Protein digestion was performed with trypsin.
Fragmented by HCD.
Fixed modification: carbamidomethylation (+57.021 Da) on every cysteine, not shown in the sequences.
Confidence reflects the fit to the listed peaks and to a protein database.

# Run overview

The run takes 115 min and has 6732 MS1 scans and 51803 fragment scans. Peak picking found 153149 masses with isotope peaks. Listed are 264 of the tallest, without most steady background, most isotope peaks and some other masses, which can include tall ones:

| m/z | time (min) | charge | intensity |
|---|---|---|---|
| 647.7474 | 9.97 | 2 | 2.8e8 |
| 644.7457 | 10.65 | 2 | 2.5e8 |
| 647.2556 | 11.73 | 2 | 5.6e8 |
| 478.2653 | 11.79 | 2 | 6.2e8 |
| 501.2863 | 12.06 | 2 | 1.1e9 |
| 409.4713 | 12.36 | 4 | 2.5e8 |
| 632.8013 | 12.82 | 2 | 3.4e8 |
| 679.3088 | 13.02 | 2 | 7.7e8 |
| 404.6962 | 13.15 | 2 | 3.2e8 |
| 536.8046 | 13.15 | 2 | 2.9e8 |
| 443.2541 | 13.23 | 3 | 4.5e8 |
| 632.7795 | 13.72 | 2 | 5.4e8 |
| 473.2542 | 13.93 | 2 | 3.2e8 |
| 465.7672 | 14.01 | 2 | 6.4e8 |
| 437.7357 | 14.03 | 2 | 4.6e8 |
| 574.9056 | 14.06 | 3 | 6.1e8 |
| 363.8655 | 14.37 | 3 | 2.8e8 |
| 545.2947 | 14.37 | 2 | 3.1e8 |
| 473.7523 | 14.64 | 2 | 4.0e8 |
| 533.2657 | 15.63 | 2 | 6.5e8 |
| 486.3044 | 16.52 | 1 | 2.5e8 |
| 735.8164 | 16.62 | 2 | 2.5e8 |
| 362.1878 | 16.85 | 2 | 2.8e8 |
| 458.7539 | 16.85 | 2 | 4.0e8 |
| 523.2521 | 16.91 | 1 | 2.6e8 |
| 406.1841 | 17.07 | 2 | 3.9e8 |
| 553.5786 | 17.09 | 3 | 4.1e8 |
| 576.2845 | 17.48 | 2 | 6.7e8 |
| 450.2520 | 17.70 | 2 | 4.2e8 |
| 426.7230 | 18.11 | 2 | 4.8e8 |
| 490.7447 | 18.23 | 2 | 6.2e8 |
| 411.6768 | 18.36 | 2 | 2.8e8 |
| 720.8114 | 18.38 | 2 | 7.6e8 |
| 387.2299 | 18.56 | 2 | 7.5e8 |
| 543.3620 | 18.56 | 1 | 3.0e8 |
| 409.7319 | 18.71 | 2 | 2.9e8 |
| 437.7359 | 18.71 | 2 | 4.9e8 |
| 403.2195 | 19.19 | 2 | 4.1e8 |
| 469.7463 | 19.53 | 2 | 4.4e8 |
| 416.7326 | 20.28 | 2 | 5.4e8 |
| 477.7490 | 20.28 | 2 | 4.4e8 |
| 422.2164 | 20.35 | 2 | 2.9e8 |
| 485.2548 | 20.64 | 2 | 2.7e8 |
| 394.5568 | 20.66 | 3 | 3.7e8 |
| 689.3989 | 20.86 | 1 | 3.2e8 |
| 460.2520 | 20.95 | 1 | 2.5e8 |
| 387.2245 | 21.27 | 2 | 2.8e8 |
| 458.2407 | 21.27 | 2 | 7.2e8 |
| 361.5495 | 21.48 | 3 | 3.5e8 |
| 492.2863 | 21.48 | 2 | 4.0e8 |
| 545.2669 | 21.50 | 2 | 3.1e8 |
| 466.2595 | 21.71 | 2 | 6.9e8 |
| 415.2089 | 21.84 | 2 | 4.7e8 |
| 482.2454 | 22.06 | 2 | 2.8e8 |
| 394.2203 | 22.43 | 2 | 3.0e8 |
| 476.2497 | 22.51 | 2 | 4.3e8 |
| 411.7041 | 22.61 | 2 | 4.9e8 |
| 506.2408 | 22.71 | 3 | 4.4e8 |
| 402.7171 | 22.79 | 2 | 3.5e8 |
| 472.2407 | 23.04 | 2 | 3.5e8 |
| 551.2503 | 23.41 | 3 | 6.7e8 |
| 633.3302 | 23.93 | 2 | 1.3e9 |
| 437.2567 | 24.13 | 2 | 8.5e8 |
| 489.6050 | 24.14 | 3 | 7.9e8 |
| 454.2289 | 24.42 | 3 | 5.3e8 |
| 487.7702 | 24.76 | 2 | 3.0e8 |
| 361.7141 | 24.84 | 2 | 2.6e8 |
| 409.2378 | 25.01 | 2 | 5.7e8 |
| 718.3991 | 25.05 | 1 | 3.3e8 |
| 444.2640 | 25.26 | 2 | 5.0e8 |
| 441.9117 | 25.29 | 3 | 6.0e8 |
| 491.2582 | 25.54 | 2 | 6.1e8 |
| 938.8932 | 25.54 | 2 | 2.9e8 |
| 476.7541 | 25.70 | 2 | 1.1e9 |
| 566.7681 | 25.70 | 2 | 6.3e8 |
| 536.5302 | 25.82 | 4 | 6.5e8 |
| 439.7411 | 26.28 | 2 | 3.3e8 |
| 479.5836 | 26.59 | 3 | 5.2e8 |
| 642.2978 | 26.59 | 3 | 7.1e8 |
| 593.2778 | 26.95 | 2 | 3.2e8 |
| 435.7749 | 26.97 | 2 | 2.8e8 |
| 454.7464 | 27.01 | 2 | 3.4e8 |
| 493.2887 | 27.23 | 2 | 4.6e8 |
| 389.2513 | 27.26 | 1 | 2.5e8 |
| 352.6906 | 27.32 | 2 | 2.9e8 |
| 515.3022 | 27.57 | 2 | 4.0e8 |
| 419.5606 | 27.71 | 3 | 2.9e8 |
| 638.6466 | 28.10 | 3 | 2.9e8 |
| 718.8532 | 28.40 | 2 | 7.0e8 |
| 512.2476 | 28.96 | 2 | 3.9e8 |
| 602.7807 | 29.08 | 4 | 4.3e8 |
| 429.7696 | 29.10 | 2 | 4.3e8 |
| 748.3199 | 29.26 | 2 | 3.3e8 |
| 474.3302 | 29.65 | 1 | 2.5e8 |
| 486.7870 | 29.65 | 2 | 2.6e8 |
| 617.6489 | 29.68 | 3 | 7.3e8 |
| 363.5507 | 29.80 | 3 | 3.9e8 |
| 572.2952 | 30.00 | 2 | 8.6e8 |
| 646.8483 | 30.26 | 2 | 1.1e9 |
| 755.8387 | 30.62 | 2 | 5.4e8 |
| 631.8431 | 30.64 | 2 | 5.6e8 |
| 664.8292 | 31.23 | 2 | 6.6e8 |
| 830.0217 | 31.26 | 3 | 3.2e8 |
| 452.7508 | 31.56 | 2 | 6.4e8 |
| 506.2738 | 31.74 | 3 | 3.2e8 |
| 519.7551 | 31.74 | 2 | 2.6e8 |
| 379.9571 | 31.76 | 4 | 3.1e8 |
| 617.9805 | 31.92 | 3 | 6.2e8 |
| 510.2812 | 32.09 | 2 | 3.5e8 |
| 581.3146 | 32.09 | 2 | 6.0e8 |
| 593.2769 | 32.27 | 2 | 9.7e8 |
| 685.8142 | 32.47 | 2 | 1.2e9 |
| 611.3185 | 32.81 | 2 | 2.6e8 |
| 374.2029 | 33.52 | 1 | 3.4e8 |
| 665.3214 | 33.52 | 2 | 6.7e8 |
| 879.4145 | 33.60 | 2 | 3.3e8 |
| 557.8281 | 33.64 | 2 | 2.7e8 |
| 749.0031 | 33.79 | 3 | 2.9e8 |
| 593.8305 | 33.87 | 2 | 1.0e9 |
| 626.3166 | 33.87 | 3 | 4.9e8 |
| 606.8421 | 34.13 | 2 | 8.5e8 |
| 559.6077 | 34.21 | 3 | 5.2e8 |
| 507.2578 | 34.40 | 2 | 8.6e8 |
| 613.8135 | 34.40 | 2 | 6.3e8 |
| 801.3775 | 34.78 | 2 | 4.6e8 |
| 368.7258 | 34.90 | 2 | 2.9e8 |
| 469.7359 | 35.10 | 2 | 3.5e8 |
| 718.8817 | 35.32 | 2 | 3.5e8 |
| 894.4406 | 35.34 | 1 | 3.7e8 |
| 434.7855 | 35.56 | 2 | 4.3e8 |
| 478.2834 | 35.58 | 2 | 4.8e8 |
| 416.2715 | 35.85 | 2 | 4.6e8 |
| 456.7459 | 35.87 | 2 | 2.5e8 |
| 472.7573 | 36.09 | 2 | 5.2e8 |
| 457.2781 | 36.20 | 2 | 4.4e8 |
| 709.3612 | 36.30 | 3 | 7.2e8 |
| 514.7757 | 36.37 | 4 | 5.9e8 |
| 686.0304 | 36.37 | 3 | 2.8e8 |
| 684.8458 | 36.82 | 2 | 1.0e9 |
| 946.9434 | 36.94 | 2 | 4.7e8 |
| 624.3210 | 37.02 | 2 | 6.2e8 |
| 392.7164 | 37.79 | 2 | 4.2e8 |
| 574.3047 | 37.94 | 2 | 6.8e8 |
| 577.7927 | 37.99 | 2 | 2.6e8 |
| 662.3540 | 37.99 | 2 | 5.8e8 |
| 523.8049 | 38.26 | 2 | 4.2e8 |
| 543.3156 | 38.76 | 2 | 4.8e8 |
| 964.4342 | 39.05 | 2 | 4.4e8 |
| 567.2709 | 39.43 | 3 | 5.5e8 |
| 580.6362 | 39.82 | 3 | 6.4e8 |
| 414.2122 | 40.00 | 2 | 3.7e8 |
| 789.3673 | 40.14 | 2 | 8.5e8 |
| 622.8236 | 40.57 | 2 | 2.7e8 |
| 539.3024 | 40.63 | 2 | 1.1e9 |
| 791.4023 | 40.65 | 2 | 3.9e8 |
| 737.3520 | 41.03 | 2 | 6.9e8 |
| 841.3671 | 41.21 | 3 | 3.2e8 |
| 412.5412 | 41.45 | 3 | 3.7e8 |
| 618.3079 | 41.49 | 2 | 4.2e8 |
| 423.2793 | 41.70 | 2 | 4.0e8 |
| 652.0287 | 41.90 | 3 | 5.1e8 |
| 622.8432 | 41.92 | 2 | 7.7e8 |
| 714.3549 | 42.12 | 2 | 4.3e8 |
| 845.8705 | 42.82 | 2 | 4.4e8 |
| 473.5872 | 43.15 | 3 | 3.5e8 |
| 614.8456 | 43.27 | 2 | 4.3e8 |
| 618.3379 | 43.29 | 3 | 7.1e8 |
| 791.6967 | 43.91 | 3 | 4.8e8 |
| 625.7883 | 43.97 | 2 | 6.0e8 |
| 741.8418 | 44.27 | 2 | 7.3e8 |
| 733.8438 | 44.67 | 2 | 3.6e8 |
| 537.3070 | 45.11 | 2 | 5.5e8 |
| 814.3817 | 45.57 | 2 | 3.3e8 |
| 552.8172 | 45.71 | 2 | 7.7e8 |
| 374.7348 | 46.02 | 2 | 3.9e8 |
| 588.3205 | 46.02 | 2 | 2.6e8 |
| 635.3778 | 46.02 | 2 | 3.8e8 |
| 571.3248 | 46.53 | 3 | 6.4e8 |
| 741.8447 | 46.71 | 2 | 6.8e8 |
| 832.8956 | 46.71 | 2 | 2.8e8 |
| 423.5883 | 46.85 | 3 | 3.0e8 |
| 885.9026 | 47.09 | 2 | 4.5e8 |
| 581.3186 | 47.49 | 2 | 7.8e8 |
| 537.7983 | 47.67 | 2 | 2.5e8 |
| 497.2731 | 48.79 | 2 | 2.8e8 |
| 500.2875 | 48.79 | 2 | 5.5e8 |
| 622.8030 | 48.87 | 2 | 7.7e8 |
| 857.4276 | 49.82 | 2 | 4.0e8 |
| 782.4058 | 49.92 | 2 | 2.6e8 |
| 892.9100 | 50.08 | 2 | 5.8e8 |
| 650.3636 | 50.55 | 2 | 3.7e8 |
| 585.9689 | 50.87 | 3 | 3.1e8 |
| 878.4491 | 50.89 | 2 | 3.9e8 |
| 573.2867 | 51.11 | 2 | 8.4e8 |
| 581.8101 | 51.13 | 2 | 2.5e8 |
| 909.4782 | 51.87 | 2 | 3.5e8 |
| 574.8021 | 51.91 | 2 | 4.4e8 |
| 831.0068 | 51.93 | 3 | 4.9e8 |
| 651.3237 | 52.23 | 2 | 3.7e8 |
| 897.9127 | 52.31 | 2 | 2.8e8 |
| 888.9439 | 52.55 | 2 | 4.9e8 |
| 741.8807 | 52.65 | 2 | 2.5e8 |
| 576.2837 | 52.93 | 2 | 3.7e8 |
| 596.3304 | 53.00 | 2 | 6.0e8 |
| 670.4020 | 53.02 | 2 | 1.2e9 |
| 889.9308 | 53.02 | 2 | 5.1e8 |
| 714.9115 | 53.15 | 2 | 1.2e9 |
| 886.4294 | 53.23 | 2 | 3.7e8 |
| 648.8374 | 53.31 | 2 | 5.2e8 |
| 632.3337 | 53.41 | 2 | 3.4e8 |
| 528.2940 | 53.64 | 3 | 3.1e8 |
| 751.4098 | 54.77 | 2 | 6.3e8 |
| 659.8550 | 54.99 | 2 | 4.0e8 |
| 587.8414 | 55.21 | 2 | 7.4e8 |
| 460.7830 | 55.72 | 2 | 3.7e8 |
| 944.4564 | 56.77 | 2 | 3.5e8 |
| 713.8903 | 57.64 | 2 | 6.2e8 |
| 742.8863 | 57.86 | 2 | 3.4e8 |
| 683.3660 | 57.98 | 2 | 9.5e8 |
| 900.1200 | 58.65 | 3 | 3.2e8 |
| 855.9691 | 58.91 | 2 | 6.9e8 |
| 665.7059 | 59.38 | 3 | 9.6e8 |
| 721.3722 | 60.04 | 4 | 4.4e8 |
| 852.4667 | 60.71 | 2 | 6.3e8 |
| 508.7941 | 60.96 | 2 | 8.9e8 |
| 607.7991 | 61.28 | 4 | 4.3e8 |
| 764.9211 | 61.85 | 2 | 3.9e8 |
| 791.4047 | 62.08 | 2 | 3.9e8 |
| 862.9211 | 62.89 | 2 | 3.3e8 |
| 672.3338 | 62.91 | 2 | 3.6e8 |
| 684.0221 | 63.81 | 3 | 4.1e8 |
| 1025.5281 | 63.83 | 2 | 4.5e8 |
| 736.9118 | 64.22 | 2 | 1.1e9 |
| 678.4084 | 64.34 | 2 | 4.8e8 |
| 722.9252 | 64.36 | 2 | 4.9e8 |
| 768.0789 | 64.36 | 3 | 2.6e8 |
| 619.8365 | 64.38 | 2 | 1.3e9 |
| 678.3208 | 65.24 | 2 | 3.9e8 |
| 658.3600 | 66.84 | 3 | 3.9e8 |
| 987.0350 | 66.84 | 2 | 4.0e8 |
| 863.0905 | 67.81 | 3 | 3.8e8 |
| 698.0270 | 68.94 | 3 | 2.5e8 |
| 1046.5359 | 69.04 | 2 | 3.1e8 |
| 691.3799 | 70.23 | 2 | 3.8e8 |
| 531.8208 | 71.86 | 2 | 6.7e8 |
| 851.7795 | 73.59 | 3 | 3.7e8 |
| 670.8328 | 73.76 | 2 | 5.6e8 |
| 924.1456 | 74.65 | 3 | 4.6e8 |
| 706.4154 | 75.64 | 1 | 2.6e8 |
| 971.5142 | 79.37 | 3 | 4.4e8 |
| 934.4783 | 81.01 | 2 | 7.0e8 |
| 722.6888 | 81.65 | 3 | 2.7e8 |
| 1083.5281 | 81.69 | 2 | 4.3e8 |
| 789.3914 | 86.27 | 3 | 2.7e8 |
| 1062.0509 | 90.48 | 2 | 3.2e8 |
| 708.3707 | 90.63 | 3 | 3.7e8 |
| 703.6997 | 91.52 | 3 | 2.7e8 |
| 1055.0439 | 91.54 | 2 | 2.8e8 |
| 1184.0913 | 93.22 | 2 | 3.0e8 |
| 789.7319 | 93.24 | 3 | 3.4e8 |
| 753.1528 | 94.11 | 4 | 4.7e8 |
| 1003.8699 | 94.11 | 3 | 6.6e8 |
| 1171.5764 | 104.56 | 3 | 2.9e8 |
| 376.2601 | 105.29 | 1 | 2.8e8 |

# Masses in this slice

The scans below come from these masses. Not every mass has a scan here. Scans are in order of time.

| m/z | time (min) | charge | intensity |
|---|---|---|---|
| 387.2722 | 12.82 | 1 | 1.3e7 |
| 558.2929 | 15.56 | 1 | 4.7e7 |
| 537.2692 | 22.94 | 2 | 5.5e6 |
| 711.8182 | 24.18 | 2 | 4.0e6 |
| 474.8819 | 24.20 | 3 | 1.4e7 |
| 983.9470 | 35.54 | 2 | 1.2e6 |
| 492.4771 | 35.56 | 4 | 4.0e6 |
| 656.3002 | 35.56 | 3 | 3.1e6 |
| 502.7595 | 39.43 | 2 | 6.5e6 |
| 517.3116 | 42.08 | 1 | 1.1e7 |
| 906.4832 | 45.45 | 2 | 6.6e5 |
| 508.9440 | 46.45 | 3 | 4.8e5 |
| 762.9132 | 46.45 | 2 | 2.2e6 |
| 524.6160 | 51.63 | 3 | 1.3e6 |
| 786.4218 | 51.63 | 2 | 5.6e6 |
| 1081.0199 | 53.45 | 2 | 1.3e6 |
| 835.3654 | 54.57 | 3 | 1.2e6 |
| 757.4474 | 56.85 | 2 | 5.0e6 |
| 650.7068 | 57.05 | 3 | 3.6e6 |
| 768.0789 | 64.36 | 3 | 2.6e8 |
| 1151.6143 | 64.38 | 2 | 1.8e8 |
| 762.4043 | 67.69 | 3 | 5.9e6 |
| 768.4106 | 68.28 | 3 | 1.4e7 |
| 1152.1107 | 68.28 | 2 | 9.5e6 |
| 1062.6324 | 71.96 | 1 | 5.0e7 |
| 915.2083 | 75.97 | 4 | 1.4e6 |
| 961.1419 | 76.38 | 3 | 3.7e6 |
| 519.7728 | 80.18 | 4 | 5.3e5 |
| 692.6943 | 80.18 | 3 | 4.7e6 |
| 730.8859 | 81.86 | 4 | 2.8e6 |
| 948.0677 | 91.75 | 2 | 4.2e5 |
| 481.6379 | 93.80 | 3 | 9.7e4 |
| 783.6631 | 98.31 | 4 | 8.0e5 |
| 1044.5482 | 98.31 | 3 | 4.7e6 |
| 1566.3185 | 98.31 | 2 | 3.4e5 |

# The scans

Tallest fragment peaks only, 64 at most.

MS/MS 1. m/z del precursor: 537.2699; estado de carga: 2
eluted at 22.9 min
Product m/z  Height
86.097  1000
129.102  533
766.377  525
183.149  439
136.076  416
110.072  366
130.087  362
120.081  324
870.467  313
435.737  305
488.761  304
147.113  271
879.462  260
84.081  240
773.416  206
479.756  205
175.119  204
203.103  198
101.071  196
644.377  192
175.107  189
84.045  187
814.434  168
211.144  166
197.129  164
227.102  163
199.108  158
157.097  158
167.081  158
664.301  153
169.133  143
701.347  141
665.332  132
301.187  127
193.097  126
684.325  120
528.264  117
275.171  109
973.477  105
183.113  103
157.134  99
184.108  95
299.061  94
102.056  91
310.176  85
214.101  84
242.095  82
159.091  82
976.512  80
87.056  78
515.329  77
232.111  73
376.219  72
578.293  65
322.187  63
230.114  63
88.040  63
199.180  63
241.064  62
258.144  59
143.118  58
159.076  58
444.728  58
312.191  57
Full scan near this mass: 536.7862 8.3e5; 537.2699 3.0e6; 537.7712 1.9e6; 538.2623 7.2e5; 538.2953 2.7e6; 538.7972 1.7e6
Possible peptides:
1. QMLGNAHFR: 70%
Assigned peaks: [(84.045, "immonium Q-NH3"), (86.097, "immonium L/I"), (87.056, "immonium N"), (101.071, "a_1"), (110.072, "immonium H"), (120.081, "immonium F"), (175.119, "y_1"), (232.111, "a_2"), (242.095, "b_2-H2O"), (322.187, "y_2"), (528.264, "parent-H2O++"), (684.325, "y_6-NH3"), (701.347, "y_6"), (814.434, "y_7")]

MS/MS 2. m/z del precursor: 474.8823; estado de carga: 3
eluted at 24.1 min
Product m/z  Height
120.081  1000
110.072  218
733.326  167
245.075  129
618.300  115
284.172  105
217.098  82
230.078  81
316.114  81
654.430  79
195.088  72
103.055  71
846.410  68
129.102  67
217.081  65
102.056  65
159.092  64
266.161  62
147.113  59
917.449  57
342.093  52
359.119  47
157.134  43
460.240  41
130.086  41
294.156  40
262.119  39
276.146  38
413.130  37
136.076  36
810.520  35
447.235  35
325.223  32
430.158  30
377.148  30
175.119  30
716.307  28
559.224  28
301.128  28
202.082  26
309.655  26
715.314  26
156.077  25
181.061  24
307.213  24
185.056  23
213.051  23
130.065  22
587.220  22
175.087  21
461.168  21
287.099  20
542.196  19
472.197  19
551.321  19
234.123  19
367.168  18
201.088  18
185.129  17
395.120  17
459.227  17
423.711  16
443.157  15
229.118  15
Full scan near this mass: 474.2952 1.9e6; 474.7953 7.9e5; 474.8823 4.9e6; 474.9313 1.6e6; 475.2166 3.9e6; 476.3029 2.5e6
Possible peptides:
1. FNDEALDGNYHK: 99%
Assigned peaks: [(102.056, "immonium E"), (110.072, "immonium H"), (120.081, "immonium F"), (129.102, "y_1-H2O"), (130.086, "y_1-NH3"), (136.076, "immonium Y"), (147.113, "y_1"), (157.134, "internal AL-CO"), (185.129, "internal AL"), (201.088, "internal EA"), (202.082, "internal ND-CO"), (217.081, "internal DE-CO"), (229.118, "internal LD"), (230.078, "internal ND"), (234.123, "a_2"), (245.075, "internal DE"), (262.119, "b_2"), (266.161, "y_2-H2O"), (284.172, "y_2"), (287.099, "internal DGN"), (301.128, "internal YH"), (309.655, "y_5++"), (316.114, "internal DEA"), (359.119, "internal NDE"), (367.168, "y_6++"), (377.148, "b_3"), (423.711, "y_7++"), (430.158, "internal NDEA"), (447.235, "y_3"), (459.227, "y_8++"), (472.197, "internal GNYH"), (618.300, "y_5"), (715.314, "y_6-H2O"), (716.307, "y_6-NH3"), (733.326, "y_6"), (846.410, "y_7"), (917.449, "y_8")]

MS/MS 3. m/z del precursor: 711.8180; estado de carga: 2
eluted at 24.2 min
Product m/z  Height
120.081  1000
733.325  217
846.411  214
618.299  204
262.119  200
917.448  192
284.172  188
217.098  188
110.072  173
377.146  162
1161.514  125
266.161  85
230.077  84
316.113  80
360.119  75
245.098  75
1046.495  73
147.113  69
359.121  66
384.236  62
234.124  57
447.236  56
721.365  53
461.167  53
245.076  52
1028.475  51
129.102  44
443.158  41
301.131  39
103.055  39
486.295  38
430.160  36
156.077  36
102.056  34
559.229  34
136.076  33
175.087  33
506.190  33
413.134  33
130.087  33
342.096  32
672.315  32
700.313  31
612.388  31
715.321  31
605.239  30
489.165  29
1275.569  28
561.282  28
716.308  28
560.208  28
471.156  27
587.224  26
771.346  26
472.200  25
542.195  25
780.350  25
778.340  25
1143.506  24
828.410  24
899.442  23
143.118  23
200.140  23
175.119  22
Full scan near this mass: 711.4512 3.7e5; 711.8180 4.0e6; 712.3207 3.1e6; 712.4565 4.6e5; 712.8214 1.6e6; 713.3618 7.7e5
Same neutral mass as scan 2, in a different charge state and at about the same time. Shared peaks include that scan's b_3, y_1, y_2, y_3, y_5, y_6, y_7 and y_8.
Possible peptides:
1. FNDEALDGNYHK: 99%
Assigned peaks: [(102.056, "immonium E"), (110.072, "immonium H"), (120.081, "immonium F"), (129.102, "y_1-H2O"), (130.087, "y_1-NH3"), (136.076, "immonium Y"), (147.113, "y_1"), (230.077, "internal ND"), (234.124, "a_2"), (245.076, "internal DE"), (262.119, "b_2"), (266.161, "y_2-H2O"), (284.172, "y_2"), (301.131, "internal YH"), (316.113, "internal DEA"), (359.121, "internal NDE"), (360.119, "b_3-NH3"), (377.146, "b_3"), (430.160, "internal NDEA"), (447.236, "y_3"), (489.165, "b_4-NH3"), (506.190, "b_4"), (561.282, "y_4"), (618.299, "y_5"), (715.321, "y_6-H2O"), (716.308, "y_6-NH3"), (733.325, "y_6"), (828.410, "y_7-H2O"), (846.411, "y_7"), (899.442, "y_8-H2O"), (917.448, "y_8"), (1028.475, "y_9-H2O"), (1046.495, "y_9"), (1143.506, "y_10-H2O"), (1161.514, "y_10"), (1275.569, "y_11")]

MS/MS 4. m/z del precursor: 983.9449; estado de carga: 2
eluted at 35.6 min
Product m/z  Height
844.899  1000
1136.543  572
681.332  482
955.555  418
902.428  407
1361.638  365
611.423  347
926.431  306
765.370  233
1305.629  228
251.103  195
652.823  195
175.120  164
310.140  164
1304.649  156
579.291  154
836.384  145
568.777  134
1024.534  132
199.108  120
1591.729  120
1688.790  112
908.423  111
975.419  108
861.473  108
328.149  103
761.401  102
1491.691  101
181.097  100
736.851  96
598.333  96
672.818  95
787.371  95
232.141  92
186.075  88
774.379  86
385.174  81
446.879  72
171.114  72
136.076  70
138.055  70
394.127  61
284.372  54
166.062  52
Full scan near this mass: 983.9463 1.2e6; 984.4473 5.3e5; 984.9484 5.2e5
Possible peptides:
1. DYPTEGPAPHHWQFER: 99%
Assigned peaks: [(136.076, "immonium Y"), (171.114, "internal PT-CO"), (175.120, "y_1"), (181.097, "internal PT-H2O"), (199.108, "internal PT"), (251.103, "a_2"), (310.140, "internal PTE-H2O"), (328.149, "internal PTE"), (385.174, "internal PTEG"), (568.777, "y_8++"), (579.291, "y_4"), (652.823, "y_10++"), (672.818, "y_11-NH3++"), (681.332, "y_11++"), (736.851, "y_12-H2O++"), (765.370, "y_5"), (787.371, "y_13-H2O++"), (836.384, "y_14-NH3++"), (844.899, "y_14++"), (902.428, "y_6"), (926.431, "y_15++"), (975.419, "parent-NH3++"), (1136.543, "y_8"), (1304.649, "y_10"), (1361.638, "y_11"), (1591.729, "y_13"), (1688.790, "y_14")]

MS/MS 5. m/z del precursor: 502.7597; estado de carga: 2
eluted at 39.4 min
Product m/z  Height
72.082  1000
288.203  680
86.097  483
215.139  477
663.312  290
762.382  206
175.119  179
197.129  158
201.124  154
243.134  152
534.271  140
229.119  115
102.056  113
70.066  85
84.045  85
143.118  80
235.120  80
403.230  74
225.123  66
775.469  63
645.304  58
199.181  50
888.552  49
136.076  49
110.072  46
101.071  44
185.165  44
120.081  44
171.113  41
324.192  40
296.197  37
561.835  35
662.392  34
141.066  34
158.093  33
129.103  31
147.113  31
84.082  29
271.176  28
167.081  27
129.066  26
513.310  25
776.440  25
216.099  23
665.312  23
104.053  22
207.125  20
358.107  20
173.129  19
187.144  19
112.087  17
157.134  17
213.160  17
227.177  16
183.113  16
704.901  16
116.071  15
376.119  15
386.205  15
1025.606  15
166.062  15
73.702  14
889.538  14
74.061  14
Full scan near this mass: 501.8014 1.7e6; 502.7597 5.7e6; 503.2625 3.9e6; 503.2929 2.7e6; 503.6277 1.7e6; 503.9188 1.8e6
Possible peptides:
1. ELVEMDIR: 99%
Assigned peaks: [(72.082, "immonium V"), (84.045, "immonium E-H2O"), (86.097, "immonium L/I"), (102.056, "a_1"), (104.053, "immonium M"), (112.087, "immonium R-NH3"), (158.093, "y_1-NH3"), (175.119, "y_1"), (185.165, "internal LV-CO"), (201.124, "internal VE-CO"), (213.160, "internal LV"), (215.139, "a_2"), (225.123, "b_2-H2O"), (229.119, "internal VE"), (243.134, "b_2"), (271.176, "y_2-NH3"), (288.203, "y_2"), (324.192, "b_3-H2O"), (358.107, "internal EMD-H2O"), (376.119, "internal EMD"), (386.205, "y_3-NH3"), (403.230, "y_3"), (534.271, "y_4"), (645.304, "y_5-H2O"), (663.312, "y_5"), (762.382, "y_6")]

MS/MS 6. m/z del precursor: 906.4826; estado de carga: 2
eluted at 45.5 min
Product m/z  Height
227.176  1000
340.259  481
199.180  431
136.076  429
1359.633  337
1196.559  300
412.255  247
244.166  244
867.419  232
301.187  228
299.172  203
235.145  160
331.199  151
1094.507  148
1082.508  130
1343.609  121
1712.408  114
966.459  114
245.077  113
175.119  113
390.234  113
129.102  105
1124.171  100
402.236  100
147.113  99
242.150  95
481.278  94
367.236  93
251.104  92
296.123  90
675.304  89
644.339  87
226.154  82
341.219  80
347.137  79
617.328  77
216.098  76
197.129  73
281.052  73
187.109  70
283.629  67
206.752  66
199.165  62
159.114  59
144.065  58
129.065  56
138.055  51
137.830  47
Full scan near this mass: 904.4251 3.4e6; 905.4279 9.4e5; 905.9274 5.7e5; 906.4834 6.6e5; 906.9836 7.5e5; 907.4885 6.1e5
Possible peptides:
1. ILILYNSQSYSQASPK: 99%
Assigned peaks: [(129.102, "y_1-H2O"), (136.076, "immonium Y"), (147.113, "y_1"), (199.180, "a_2"), (216.098, "internal SQ"), (226.154, "y_2-H2O"), (227.176, "b_2"), (244.166, "y_2"), (251.104, "internal SY"), (331.199, "y_3"), (340.259, "b_3"), (402.236, "y_4"), (617.328, "y_6"), (867.419, "y_8"), (1082.508, "y_10"), (1196.559, "y_11"), (1359.633, "y_12")]

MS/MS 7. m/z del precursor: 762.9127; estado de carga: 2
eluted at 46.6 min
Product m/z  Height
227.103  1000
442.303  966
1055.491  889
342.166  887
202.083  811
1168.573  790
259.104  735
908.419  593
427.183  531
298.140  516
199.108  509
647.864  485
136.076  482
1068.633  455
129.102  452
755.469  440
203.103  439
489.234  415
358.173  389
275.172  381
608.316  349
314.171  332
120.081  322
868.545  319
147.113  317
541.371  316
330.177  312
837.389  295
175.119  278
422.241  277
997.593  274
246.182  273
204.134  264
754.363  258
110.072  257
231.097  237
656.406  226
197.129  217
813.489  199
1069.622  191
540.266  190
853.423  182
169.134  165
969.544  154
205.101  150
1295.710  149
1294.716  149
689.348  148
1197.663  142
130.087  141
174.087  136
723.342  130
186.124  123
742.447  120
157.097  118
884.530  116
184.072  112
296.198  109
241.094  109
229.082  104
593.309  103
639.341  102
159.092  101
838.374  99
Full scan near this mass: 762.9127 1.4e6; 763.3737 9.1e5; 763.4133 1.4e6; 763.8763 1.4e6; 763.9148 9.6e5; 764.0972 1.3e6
Possible peptides:
1. TEPEAEIVDVPVVK: 99%
Assigned peaks: [(129.102, "y_1-H2O"), (130.087, "y_1-NH3"), (147.113, "y_1"), (203.103, "a_2"), (231.097, "b_2"), (246.182, "y_2"), (296.198, "internal VPV"), (298.140, "internal PEA"), (314.171, "internal AEI"), (427.183, "internal EPEA"), (442.303, "y_4"), (540.266, "internal PEAEI"), (541.371, "y_5"), (639.341, "y_12-NH3++"), (647.864, "y_12++"), (656.406, "y_6"), (755.469, "y_7"), (868.545, "y_8"), (997.593, "y_9"), (1068.633, "y_10"), (1197.663, "y_11"), (1294.716, "y_12"), (1295.710, "y_12 isotope")]
Apparently also in the isolation window: NSGVLFANDANFTR, charge 2, m/z 763.38; its peaks: y_1 175.119, b_2 202.083, b_3 259.104, b_4 358.173, y_5 608.316, y_6 723.342, y_7 837.389, y_8 908.419, y_9 1055.491, y_10 1168.573

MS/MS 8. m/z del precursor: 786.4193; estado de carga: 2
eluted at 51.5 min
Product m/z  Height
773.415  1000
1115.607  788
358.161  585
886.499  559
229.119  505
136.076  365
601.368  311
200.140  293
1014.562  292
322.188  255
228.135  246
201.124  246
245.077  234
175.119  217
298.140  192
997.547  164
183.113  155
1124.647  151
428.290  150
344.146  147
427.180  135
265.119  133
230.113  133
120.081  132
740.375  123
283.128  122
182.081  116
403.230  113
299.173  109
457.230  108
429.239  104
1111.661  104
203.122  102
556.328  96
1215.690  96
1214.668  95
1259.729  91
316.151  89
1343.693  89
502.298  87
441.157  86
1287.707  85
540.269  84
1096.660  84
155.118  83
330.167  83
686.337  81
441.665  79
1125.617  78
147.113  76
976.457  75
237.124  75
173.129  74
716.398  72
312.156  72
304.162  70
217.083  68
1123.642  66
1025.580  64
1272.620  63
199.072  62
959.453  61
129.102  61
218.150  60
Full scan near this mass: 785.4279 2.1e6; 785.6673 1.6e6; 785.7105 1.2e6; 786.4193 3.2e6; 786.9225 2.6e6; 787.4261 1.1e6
Possible peptides:
1. IDEVTQIGDVVVER: 99%
Assigned peaks: [(175.119, "y_1"), (201.124, "a_2"), (217.083, "internal DE-CO"), (229.119, "b_2"), (230.113, "internal TQ"), (245.077, "internal DE"), (299.173, "internal QIG"), (304.162, "y_2"), (330.167, "a_3"), (344.146, "internal DEV"), (358.161, "b_3"), (403.230, "y_3"), (457.230, "b_4"), (502.298, "y_4"), (540.269, "b_5-H2O"), (601.368, "y_5"), (686.337, "b_6"), (716.398, "y_6"), (773.415, "y_7"), (886.499, "y_8"), (1014.562, "y_9"), (1115.607, "y_10"), (1214.668, "y_11")]

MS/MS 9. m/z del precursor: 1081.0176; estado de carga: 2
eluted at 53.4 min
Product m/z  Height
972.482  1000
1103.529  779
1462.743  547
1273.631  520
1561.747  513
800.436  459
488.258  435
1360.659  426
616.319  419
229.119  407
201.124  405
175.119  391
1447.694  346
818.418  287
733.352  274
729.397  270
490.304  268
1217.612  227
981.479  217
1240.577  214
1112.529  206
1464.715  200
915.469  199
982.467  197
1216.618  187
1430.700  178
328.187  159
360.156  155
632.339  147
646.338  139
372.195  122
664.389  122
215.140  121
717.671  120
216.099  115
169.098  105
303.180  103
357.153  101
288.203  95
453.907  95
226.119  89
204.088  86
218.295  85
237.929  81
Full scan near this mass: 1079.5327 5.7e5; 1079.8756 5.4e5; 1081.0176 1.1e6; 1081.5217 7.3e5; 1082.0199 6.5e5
Possible peptides:
1. DLVGSQNSSGLMGDALQNAQR: 99%
Assigned peaks: [(175.119, "y_1"), (201.124, "a_2"), (216.099, "internal SQ"), (229.119, "b_2"), (303.180, "y_2"), (328.187, "b_3"), (488.258, "y_4"), (616.319, "y_5"), (729.397, "y_6"), (800.436, "y_7"), (915.469, "y_8"), (972.482, "y_9"), (1103.529, "y_10"), (1216.618, "y_11"), (1217.612, "y_11 isotope"), (1273.631, "y_12"), (1360.659, "y_13"), (1447.694, "y_14"), (1561.747, "y_15")]

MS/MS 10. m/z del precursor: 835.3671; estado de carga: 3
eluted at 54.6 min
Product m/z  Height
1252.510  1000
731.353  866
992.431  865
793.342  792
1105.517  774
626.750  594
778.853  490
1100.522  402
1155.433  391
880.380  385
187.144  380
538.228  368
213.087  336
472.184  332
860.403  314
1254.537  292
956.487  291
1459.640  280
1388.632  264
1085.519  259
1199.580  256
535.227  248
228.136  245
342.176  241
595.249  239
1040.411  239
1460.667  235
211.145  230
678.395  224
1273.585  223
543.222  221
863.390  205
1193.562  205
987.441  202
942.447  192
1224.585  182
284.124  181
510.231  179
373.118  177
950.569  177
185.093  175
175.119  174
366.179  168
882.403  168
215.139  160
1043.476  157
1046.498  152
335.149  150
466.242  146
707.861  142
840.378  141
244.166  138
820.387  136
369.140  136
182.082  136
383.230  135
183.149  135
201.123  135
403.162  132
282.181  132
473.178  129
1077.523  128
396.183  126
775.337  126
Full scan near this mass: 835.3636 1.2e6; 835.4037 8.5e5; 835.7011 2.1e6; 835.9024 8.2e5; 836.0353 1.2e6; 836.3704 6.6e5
Possible peptides:
1. GDLDHPDLELFPDCSPTSNSCK: 90%
Assigned peaks: [(366.179, "internal LDH"), (373.118, "internal PDC"), (510.231, "a_5"), (538.228, "b_5"), (595.249, "y_5"), (626.750, "y_11++"), (775.337, "y_7-H2O"), (793.342, "y_7"), (863.390, "b_8"), (880.380, "y_8"), (992.431, "b_9"), (1040.411, "y_9"), (1077.523, "a_10"), (1105.517, "b_10"), (1155.433, "y_10")]

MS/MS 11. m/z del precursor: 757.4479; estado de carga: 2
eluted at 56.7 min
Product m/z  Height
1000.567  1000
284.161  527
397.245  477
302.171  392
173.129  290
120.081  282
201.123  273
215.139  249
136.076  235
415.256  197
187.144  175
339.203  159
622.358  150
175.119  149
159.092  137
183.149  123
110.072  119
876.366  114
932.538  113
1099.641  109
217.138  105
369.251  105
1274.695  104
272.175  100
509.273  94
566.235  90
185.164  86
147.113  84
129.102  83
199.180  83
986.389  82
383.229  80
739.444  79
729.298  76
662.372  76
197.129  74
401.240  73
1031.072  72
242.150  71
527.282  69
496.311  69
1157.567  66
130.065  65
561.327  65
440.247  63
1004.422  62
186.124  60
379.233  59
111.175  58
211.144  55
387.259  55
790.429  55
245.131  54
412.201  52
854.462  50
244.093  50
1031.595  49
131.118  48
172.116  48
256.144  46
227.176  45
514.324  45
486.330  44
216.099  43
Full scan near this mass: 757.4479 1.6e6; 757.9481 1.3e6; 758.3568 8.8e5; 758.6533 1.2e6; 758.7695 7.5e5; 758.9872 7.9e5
Possible peptides:
1. SLTLVPIQTSIVDK: 99%
Assigned peaks: [(129.102, "y_1-H2O"), (147.113, "y_1"), (173.129, "a_2"), (183.149, "internal PI-CO"), (187.144, "internal LT-CO"), (197.129, "internal VP"), (201.123, "b_2"), (211.144, "internal PI"), (215.139, "internal LT"), (242.150, "internal IQ"), (284.161, "b_3-H2O"), (302.171, "b_3"), (339.203, "internal PIQ"), (387.259, "a_4"), (397.245, "b_4-H2O"), (401.240, "internal TSIV"), (415.256, "b_4"), (440.247, "internal PIQT"), (486.330, "a_5"), (496.311, "b_5-H2O"), (514.324, "b_5"), (527.282, "internal PIQTS"), (561.327, "y_5"), (662.372, "y_6"), (790.429, "y_7"), (1000.567, "y_9"), (1099.641, "y_10")]

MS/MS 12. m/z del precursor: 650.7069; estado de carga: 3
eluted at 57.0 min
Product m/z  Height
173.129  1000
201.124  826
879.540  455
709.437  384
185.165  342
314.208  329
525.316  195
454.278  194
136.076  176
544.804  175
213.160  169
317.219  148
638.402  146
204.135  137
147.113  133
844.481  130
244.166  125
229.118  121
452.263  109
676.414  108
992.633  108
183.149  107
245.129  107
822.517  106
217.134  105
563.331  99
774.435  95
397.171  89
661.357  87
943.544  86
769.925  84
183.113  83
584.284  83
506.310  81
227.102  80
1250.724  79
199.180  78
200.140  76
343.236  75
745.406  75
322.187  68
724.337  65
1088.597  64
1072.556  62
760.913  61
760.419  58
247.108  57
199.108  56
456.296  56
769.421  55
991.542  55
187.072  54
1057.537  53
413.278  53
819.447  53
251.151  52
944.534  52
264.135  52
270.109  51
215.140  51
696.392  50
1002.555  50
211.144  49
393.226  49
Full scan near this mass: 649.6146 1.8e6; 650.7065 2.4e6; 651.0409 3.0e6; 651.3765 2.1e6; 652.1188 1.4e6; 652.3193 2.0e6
Possible peptides:
1. TVLVEGTSGNLGIALAHIGK: 99%
Assigned peaks: [(147.113, "y_1"), (173.129, "a_2"), (183.113, "b_2-H2O"), (185.165, "internal VL-CO"), (187.072, "internal EG"), (201.124, "b_2"), (204.135, "y_2"), (213.160, "internal VL"), (229.118, "internal VE"), (251.151, "internal HI"), (314.208, "b_3"), (317.219, "y_3"), (322.187, "internal LAH"), (393.226, "internal ALAH"), (413.278, "b_4"), (454.278, "y_4"), (525.316, "y_5"), (638.402, "y_6"), (696.392, "y_15-NH3++"), (709.437, "y_7"), (760.419, "y_16-H2O++"), (760.913, "y_16-NH3++"), (769.421, "y_16++"), (769.925, "y_16++ isotope"), (822.517, "y_8"), (879.540, "y_9"), (992.633, "y_10"), (1250.724, "y_13")]

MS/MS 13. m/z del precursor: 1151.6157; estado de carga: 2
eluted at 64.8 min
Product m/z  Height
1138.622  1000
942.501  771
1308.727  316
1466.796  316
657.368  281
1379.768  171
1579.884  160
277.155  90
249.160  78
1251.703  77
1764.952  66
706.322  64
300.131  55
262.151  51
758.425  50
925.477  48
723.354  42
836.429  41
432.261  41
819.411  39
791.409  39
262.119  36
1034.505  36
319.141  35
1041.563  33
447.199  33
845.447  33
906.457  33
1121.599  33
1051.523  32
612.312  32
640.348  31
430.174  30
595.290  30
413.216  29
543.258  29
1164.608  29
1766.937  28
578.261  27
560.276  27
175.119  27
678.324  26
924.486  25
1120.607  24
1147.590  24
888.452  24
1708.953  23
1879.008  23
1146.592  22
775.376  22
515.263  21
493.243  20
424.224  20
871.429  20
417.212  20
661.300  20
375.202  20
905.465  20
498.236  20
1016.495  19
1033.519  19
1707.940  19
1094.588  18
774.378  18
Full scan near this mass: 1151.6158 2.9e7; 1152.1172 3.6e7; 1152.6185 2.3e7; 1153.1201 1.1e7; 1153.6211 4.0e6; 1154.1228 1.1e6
Possible peptides:
1. YLFNGQLSAGLPVPSTPQGISR: 99%
Assigned peaks: [(175.119, "y_1"), (249.160, "a_2"), (262.119, "internal FN"), (262.151, "y_2"), (277.155, "b_2"), (300.131, "internal NGQ"), (319.141, "internal FNG"), (375.202, "internal LFN"), (413.216, "internal NGQL"), (424.224, "b_3"), (432.261, "y_4"), (447.199, "internal FNGQ"), (578.261, "b_5-NH3"), (595.290, "b_5"), (640.348, "y_6-NH3"), (657.368, "y_6"), (706.322, "b_6-NH3"), (819.411, "b_7-NH3"), (836.429, "b_7"), (845.447, "y_8"), (924.486, "y_9-H2O"), (925.477, "y_9-NH3"), (942.501, "y_9"), (1033.519, "b_10-H2O"), (1034.505, "b_10-NH3"), (1041.563, "y_10"), (1051.523, "b_10"), (1120.607, "y_11-H2O"), (1121.599, "y_11-NH3"), (1138.622, "y_11"), (1146.592, "b_11-H2O"), (1147.590, "b_11-NH3"), (1164.608, "b_11"), (1251.703, "y_12"), (1308.727, "y_13"), (1379.768, "y_14"), (1466.796, "y_15"), (1579.884, "y_16"), (1707.940, "y_17"), (1708.953, "y_17 isotope"), (1764.952, "y_18"), (1879.008, "y_19")]

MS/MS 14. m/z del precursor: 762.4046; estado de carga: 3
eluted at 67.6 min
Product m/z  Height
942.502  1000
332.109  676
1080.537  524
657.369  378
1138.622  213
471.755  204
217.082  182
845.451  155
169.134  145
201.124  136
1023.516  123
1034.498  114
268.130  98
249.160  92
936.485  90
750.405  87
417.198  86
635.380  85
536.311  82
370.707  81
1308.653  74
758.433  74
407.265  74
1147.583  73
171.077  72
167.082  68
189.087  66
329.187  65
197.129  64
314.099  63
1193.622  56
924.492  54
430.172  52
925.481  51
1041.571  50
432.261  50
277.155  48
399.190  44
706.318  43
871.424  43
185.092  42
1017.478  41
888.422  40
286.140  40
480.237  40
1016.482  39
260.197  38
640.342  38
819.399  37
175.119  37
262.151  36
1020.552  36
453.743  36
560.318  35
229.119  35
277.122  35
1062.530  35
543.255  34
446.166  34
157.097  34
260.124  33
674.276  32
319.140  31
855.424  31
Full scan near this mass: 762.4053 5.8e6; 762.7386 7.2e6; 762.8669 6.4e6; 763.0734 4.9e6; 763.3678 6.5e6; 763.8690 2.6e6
Relative to scan 13, this peptide measures about 17.02 Da lighter. The peaks in common include that scan's y_1, y_2, y_4, y_6, y_8, y_9, y_10 and y_11. Moved by the same mass: that scan's b_7 to 819.399, b_10 to 1034.498, b_11 to 1147.583.
Possible peptides:
1. YLFN[Ammonia-loss]GQLSAGLPVPSTPQGISR: 55%
2. YLFNGQ[Ammonia-loss]LSAGLPVPSTPQGISR: 20%
Same sequence; the site is what is uncertain.
Assigned peaks (first sequence): [(157.097, "internal PS-CO"), (167.082, "internal PS-H2O"), (169.134, "internal PV-CO"), (171.077, "internal ST-H2O"), (175.119, "y_1"), (185.092, "internal PS"), (189.087, "internal ST"), (197.129, "internal PV"), (201.124, "internal LS"), (249.160, "a_2"), (262.151, "y_2"), (268.130, "internal PST-H2O"), (277.155, "b_2"), (286.140, "internal PST"), (329.187, "y_6++"), (370.707, "y_7-H2O++"), (407.265, "internal LPVP"), (430.172, "internal FN[Ammonia-loss]GQ"), (432.261, "y_4"), (471.755, "y_9++"), (560.318, "y_5"), (640.342, "y_6-NH3"), (657.369, "y_6"), (706.318, "b_6"), (819.399, "b_7"), (845.451, "y_8"), (888.422, "b_8-H2O"), (924.492, "y_9-H2O"), (925.481, "y_9-NH3"), (942.502, "y_9"), (1016.482, "b_10-H2O"), (1017.478, "b_10-NH3"), (1034.498, "b_10"), (1041.571, "y_10"), (1138.622, "y_11"), (1147.583, "b_11")]

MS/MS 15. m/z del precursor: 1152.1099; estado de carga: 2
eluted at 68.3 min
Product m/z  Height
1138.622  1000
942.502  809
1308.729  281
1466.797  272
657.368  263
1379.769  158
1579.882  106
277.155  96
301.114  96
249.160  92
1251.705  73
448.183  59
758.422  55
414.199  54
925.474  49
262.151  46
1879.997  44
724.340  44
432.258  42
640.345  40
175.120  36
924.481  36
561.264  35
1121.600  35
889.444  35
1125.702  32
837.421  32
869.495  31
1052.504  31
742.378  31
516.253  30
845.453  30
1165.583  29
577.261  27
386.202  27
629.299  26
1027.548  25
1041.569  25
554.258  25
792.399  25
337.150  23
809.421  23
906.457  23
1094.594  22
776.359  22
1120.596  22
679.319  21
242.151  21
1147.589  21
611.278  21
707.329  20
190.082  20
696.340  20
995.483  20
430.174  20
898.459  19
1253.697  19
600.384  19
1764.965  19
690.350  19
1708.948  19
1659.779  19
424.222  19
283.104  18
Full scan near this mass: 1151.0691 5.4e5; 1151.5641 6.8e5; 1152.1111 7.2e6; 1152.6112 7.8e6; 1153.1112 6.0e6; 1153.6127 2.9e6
Against scan 13, this peptide measures about 0.99 Da heavier. Recurring here: that scan's y_10, y_11, y_12, y_13, y_14, y_15, y_16 and y_18. Moved by the same mass: scan 13's b_7 to 837.421, b_10 to 1052.504, b_11 to 1165.583, y_19 to 1879.997.
Possible peptides:
1. YLFN[Deamidated]GQLSAGLPVPSTPQGISR: 98%
Assigned peaks: [(175.120, "y_1"), (242.151, "internal QL"), (249.160, "a_2"), (262.151, "y_2"), (277.155, "b_2"), (301.114, "internal N[Deamidated]GQ"), (386.202, "internal GQLS"), (414.199, "internal N[Deamidated]GQL"), (424.222, "b_3"), (432.258, "y_4"), (448.183, "internal FN[Deamidated]GQ"), (640.345, "y_6-NH3"), (657.368, "y_6"), (758.422, "y_7"), (809.421, "a_7"), (837.421, "b_7"), (845.453, "y_8"), (925.474, "y_9-NH3"), (942.502, "y_9"), (995.483, "b_9"), (1041.569, "y_10"), (1052.504, "b_10"), (1121.600, "y_11-NH3"), (1138.622, "y_11"), (1147.589, "b_11-H2O"), (1165.583, "b_11"), (1251.705, "y_12"), (1308.729, "y_13"), (1379.769, "y_14"), (1466.797, "y_15"), (1579.882, "y_16"), (1764.965, "y_18"), (1879.997, "y_19")]

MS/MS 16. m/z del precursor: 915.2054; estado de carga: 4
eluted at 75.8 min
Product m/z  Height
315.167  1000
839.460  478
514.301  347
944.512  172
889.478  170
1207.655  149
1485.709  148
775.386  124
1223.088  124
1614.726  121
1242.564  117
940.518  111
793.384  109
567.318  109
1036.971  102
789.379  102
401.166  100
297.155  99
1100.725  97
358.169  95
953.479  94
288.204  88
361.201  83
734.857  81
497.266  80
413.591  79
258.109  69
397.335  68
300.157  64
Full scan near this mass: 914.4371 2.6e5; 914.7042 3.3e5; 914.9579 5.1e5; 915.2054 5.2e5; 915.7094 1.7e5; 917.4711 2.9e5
Possible peptides: not identified

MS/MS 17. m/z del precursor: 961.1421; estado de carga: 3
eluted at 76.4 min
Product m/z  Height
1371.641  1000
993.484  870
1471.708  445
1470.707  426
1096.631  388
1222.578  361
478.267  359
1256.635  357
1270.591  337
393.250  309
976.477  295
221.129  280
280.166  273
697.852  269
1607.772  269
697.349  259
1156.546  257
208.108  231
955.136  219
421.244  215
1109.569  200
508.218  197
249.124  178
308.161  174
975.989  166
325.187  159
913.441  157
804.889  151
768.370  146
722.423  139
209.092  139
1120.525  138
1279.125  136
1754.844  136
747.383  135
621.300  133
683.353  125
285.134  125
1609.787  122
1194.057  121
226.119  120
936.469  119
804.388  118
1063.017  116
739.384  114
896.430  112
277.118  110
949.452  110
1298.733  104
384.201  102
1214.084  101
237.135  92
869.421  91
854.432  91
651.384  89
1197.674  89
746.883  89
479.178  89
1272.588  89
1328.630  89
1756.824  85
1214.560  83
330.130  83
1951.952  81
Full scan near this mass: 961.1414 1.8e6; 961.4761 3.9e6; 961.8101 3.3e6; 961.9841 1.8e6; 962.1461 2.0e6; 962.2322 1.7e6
Possible peptides:
1. QPVLGFDSSPVFHVTNYPQFLSMDR: 99%
Assigned peaks: [(208.108, "b_2-H2O"), (209.092, "b_2-NH3"), (226.119, "b_2"), (237.135, "internal HV"), (285.134, "internal FH"), (308.161, "b_3-NH3"), (325.187, "b_3"), (384.201, "internal VFH"), (421.244, "b_4-NH3"), (478.267, "b_5-NH3"), (508.218, "y_4"), (621.300, "y_5"), (697.349, "b_13-H2O++"), (697.852, "b_13-H2O++ isotope"), (739.384, "b_7-H2O"), (746.883, "b_14-H2O++"), (747.383, "b_14-NH3++"), (768.370, "y_6"), (804.388, "y_13++"), (804.889, "y_13++ isotope"), (854.432, "b_16-H2O++"), (896.430, "y_7"), (913.441, "b_9-H2O"), (955.136, "parent-H2O+++"), (975.989, "y_16++"), (993.484, "y_8"), (1063.017, "y_18++"), (1109.569, "b_11-H2O"), (1120.525, "y_19++"), (1156.546, "y_9"), (1194.057, "y_20++"), (1222.578, "y_21++"), (1256.635, "b_12-H2O"), (1270.591, "y_10"), (1279.125, "y_22++"), (1328.630, "y_23++"), (1371.641, "y_11"), (1470.707, "y_12"), (1471.708, "y_12 isotope"), (1607.772, "y_13"), (1754.844, "y_14")]

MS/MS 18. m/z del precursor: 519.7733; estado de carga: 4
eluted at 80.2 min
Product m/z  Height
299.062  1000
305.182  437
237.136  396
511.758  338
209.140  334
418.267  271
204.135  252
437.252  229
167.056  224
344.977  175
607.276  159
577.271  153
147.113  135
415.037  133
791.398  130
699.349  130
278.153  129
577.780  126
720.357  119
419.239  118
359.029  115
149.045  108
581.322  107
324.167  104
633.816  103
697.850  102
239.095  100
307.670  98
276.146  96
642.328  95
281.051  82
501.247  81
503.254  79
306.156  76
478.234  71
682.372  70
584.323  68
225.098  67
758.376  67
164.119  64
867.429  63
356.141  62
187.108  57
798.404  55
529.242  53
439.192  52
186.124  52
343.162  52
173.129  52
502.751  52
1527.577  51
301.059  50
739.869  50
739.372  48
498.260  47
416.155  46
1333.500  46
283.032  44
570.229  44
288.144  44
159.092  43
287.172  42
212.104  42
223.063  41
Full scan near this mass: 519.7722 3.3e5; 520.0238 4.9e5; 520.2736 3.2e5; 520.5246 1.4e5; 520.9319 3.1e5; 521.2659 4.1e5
Possible peptides:
1. HVSLFDVSHMLQTYITGK: 99%
Assigned peaks: [(147.113, "y_1"), (186.124, "y_2-H2O"), (187.108, "y_2-NH3"), (204.135, "y_2"), (209.140, "a_2"), (225.098, "internal SH"), (237.136, "b_2"), (287.172, "y_3-H2O"), (305.182, "y_3"), (306.156, "b_3-H2O"), (324.167, "b_3"), (356.141, "internal SHM"), (418.267, "y_4"), (419.239, "b_4-H2O"), (437.252, "b_4"), (439.192, "internal DVSH"), (498.260, "y_13+++"), (502.751, "b_9-H2O++"), (511.758, "b_9++"), (577.271, "b_10++"), (584.323, "b_5"), (633.816, "b_11++"), (682.372, "y_6"), (697.850, "b_12++"), (699.349, "b_6"), (739.372, "b_13-H2O++"), (739.869, "b_13-NH3++"), (867.429, "b_8-H2O")]

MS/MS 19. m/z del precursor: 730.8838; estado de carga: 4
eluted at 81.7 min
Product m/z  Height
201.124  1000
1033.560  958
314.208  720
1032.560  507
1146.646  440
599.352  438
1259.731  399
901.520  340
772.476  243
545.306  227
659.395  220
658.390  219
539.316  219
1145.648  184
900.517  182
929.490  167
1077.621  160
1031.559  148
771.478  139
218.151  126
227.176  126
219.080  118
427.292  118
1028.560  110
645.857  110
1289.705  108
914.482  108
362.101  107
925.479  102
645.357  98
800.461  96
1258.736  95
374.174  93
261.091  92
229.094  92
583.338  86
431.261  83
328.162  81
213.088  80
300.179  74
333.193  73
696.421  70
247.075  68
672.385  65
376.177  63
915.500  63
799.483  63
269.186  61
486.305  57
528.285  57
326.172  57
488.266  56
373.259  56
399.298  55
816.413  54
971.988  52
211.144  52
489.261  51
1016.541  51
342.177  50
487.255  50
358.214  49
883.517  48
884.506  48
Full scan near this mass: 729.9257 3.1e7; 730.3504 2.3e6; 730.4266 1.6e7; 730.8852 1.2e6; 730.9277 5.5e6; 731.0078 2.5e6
Possible peptides:
1. KPIFWQEVFDNNIPDPNAVIHIWK: 90%
Assigned peaks: [(333.193, "y_2"), (486.305, "b_4"), (539.316, "y_9++"), (583.338, "y_4"), (645.357, "y_11++"), (645.857, "y_11++ isotope"), (672.385, "b_5"), (696.421, "y_5"), (816.413, "b_13++"), (925.479, "b_23+++"), (929.490, "b_7"), (1028.560, "b_8"), (1077.621, "y_9"), (1289.705, "y_11")]
Apparently also in the isolation window: TVLIMELINNVAK, charge 2, m/z 729.42; its peaks: b_2 201.124, y_2 218.151, b_3 314.208, b_4 427.292, y_4 431.261, y_5 545.306, y_6 658.390, y_7 771.478, b_7 800.461, y_8 900.517, y_9 1031.559

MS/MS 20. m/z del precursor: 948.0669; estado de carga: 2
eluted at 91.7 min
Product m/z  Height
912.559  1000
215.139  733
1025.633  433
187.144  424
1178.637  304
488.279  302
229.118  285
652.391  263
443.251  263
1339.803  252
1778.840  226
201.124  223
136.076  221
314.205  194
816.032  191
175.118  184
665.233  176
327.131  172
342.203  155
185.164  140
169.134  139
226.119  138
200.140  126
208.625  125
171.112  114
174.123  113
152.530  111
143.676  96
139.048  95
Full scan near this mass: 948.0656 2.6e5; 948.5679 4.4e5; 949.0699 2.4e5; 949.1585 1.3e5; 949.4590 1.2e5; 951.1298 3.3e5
Possible peptides:
1. TLVELNSIIPTLLNLNK: 90%
Assigned peaks: [(187.144, "a_2"), (201.124, "internal SI"), (215.139, "b_2"), (229.118, "internal VE"), (314.205, "b_3"), (342.203, "internal LVE"), (443.251, "b_4"), (488.279, "y_4"), (912.559, "y_8"), (1025.633, "y_9"), (1339.803, "y_12")]

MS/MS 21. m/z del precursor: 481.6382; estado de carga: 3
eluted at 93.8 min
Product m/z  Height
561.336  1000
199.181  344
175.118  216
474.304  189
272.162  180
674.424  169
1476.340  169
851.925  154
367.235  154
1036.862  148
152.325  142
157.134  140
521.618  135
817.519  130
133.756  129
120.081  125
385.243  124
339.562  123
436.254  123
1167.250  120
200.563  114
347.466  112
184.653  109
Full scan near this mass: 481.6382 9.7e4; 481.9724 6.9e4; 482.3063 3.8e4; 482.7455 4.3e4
Possible peptides:
1. ILSALLSAISSIVR: 90%
Assigned peaks: [(175.118, "y_1"), (199.181, "a_2"), (272.162, "y_5-H2O++"), (367.235, "b_4-H2O"), (385.243, "b_4"), (474.304, "y_4"), (561.336, "y_5"), (674.424, "y_6")]

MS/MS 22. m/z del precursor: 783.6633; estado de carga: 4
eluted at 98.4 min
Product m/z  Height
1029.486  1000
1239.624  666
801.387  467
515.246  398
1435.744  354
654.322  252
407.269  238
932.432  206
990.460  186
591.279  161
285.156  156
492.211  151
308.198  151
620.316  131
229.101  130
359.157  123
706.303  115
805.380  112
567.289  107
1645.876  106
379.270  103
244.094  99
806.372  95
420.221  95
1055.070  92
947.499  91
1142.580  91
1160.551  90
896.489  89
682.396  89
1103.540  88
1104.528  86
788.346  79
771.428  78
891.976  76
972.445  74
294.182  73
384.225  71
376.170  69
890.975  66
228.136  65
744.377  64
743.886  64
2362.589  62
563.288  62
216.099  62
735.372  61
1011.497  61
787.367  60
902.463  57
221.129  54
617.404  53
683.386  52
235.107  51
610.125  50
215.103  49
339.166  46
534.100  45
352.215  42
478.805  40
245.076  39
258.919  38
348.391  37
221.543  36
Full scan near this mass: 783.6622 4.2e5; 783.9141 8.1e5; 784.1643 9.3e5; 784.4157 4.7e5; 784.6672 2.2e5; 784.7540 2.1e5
Possible peptides:
1. FTNEVDVGQIGINVPIPVPLPMFSFTGSR: 99%
Assigned peaks: [(215.103, "internal VD"), (216.099, "internal TN"), (221.129, "a_2"), (228.136, "internal IN"), (229.101, "internal PM"), (235.107, "internal FS"), (244.094, "internal NE"), (285.156, "internal VGQ"), (294.182, "internal PVP"), (308.198, "internal PIP"), (376.170, "internal PMF"), (384.225, "internal GINV"), (407.269, "internal VPIP"), (420.221, "y_4"), (492.211, "b_4"), (515.246, "y_9++"), (563.288, "a_5"), (567.289, "y_5"), (591.279, "b_5"), (617.404, "internal PIPVPL"), (620.316, "y_11++"), (654.322, "y_6"), (706.303, "b_6"), (787.367, "b_7-H2O"), (788.346, "b_7-NH3"), (801.387, "y_7"), (805.380, "b_7"), (932.432, "y_8"), (972.445, "b_9-H2O"), (990.460, "b_9"), (1029.486, "y_9"), (1103.540, "b_10"), (1142.580, "y_10"), (1160.551, "b_11"), (1239.624, "y_11"), (1435.744, "y_13"), (1645.876, "y_15")]

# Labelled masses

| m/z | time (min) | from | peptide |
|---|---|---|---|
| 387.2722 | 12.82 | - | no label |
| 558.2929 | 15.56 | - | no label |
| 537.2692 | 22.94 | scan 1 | QMLGNAHFR (uncertain) |
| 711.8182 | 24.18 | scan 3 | FNDEALDGNYHK |
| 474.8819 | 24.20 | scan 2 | FNDEALDGNYHK |
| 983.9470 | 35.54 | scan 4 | DYPTEGPAPHHWQFER |
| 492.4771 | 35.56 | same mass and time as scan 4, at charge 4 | DYPTEGPAPHHWQFER |
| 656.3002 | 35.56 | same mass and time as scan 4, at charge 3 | DYPTEGPAPHHWQFER |
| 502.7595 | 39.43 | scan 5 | ELVEMDIR |
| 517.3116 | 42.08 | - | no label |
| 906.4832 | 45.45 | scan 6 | ILILYNSQSYSQASPK |
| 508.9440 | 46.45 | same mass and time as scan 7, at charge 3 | TEPEAEIVDVPVVK |
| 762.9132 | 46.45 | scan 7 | TEPEAEIVDVPVVK |
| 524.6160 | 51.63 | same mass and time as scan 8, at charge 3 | IDEVTQIGDVVVER |
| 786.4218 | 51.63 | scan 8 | IDEVTQIGDVVVER |
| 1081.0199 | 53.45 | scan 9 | DLVGSQNSSGLMGDALQNAQR |
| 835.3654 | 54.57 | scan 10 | GDLDHPDLELFPDCSPTSNSCK |
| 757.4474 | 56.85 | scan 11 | SLTLVPIQTSIVDK |
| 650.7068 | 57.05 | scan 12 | TVLVEGTSGNLGIALAHIGK |
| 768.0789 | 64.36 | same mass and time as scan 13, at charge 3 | YLFNGQLSAGLPVPSTPQGISR |
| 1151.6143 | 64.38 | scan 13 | YLFNGQLSAGLPVPSTPQGISR |
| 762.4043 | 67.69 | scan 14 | YLFN[Ammonia-loss]GQLSAGLPVPSTPQGISR (uncertain) |
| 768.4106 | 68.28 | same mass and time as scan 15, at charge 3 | YLFN[Deamidated]GQLSAGLPVPSTPQGISR |
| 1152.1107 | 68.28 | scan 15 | YLFN[Deamidated]GQLSAGLPVPSTPQGISR |
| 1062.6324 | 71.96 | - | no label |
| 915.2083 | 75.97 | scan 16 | no label |
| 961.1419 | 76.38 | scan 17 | QPVLGFDSSPVFHVTNYPQFLSMDR |
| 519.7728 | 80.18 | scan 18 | HVSLFDVSHMLQTYITGK |
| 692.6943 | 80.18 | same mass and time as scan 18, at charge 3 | HVSLFDVSHMLQTYITGK |
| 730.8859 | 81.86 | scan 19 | KPIFWQEVFDNNIPDPNAVIHIWK |
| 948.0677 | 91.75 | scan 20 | TLVELNSIIPTLLNLNK |
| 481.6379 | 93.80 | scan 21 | ILSALLSAISSIVR |
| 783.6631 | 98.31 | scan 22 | FTNEVDVGQIGINVPIPVPLPMFSFTGSR |
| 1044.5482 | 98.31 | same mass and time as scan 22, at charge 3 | FTNEVDVGQIGINVPIPVPLPMFSFTGSR |
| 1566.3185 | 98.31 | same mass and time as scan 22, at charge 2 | FTNEVDVGQIGINVPIPVPLPMFSFTGSR |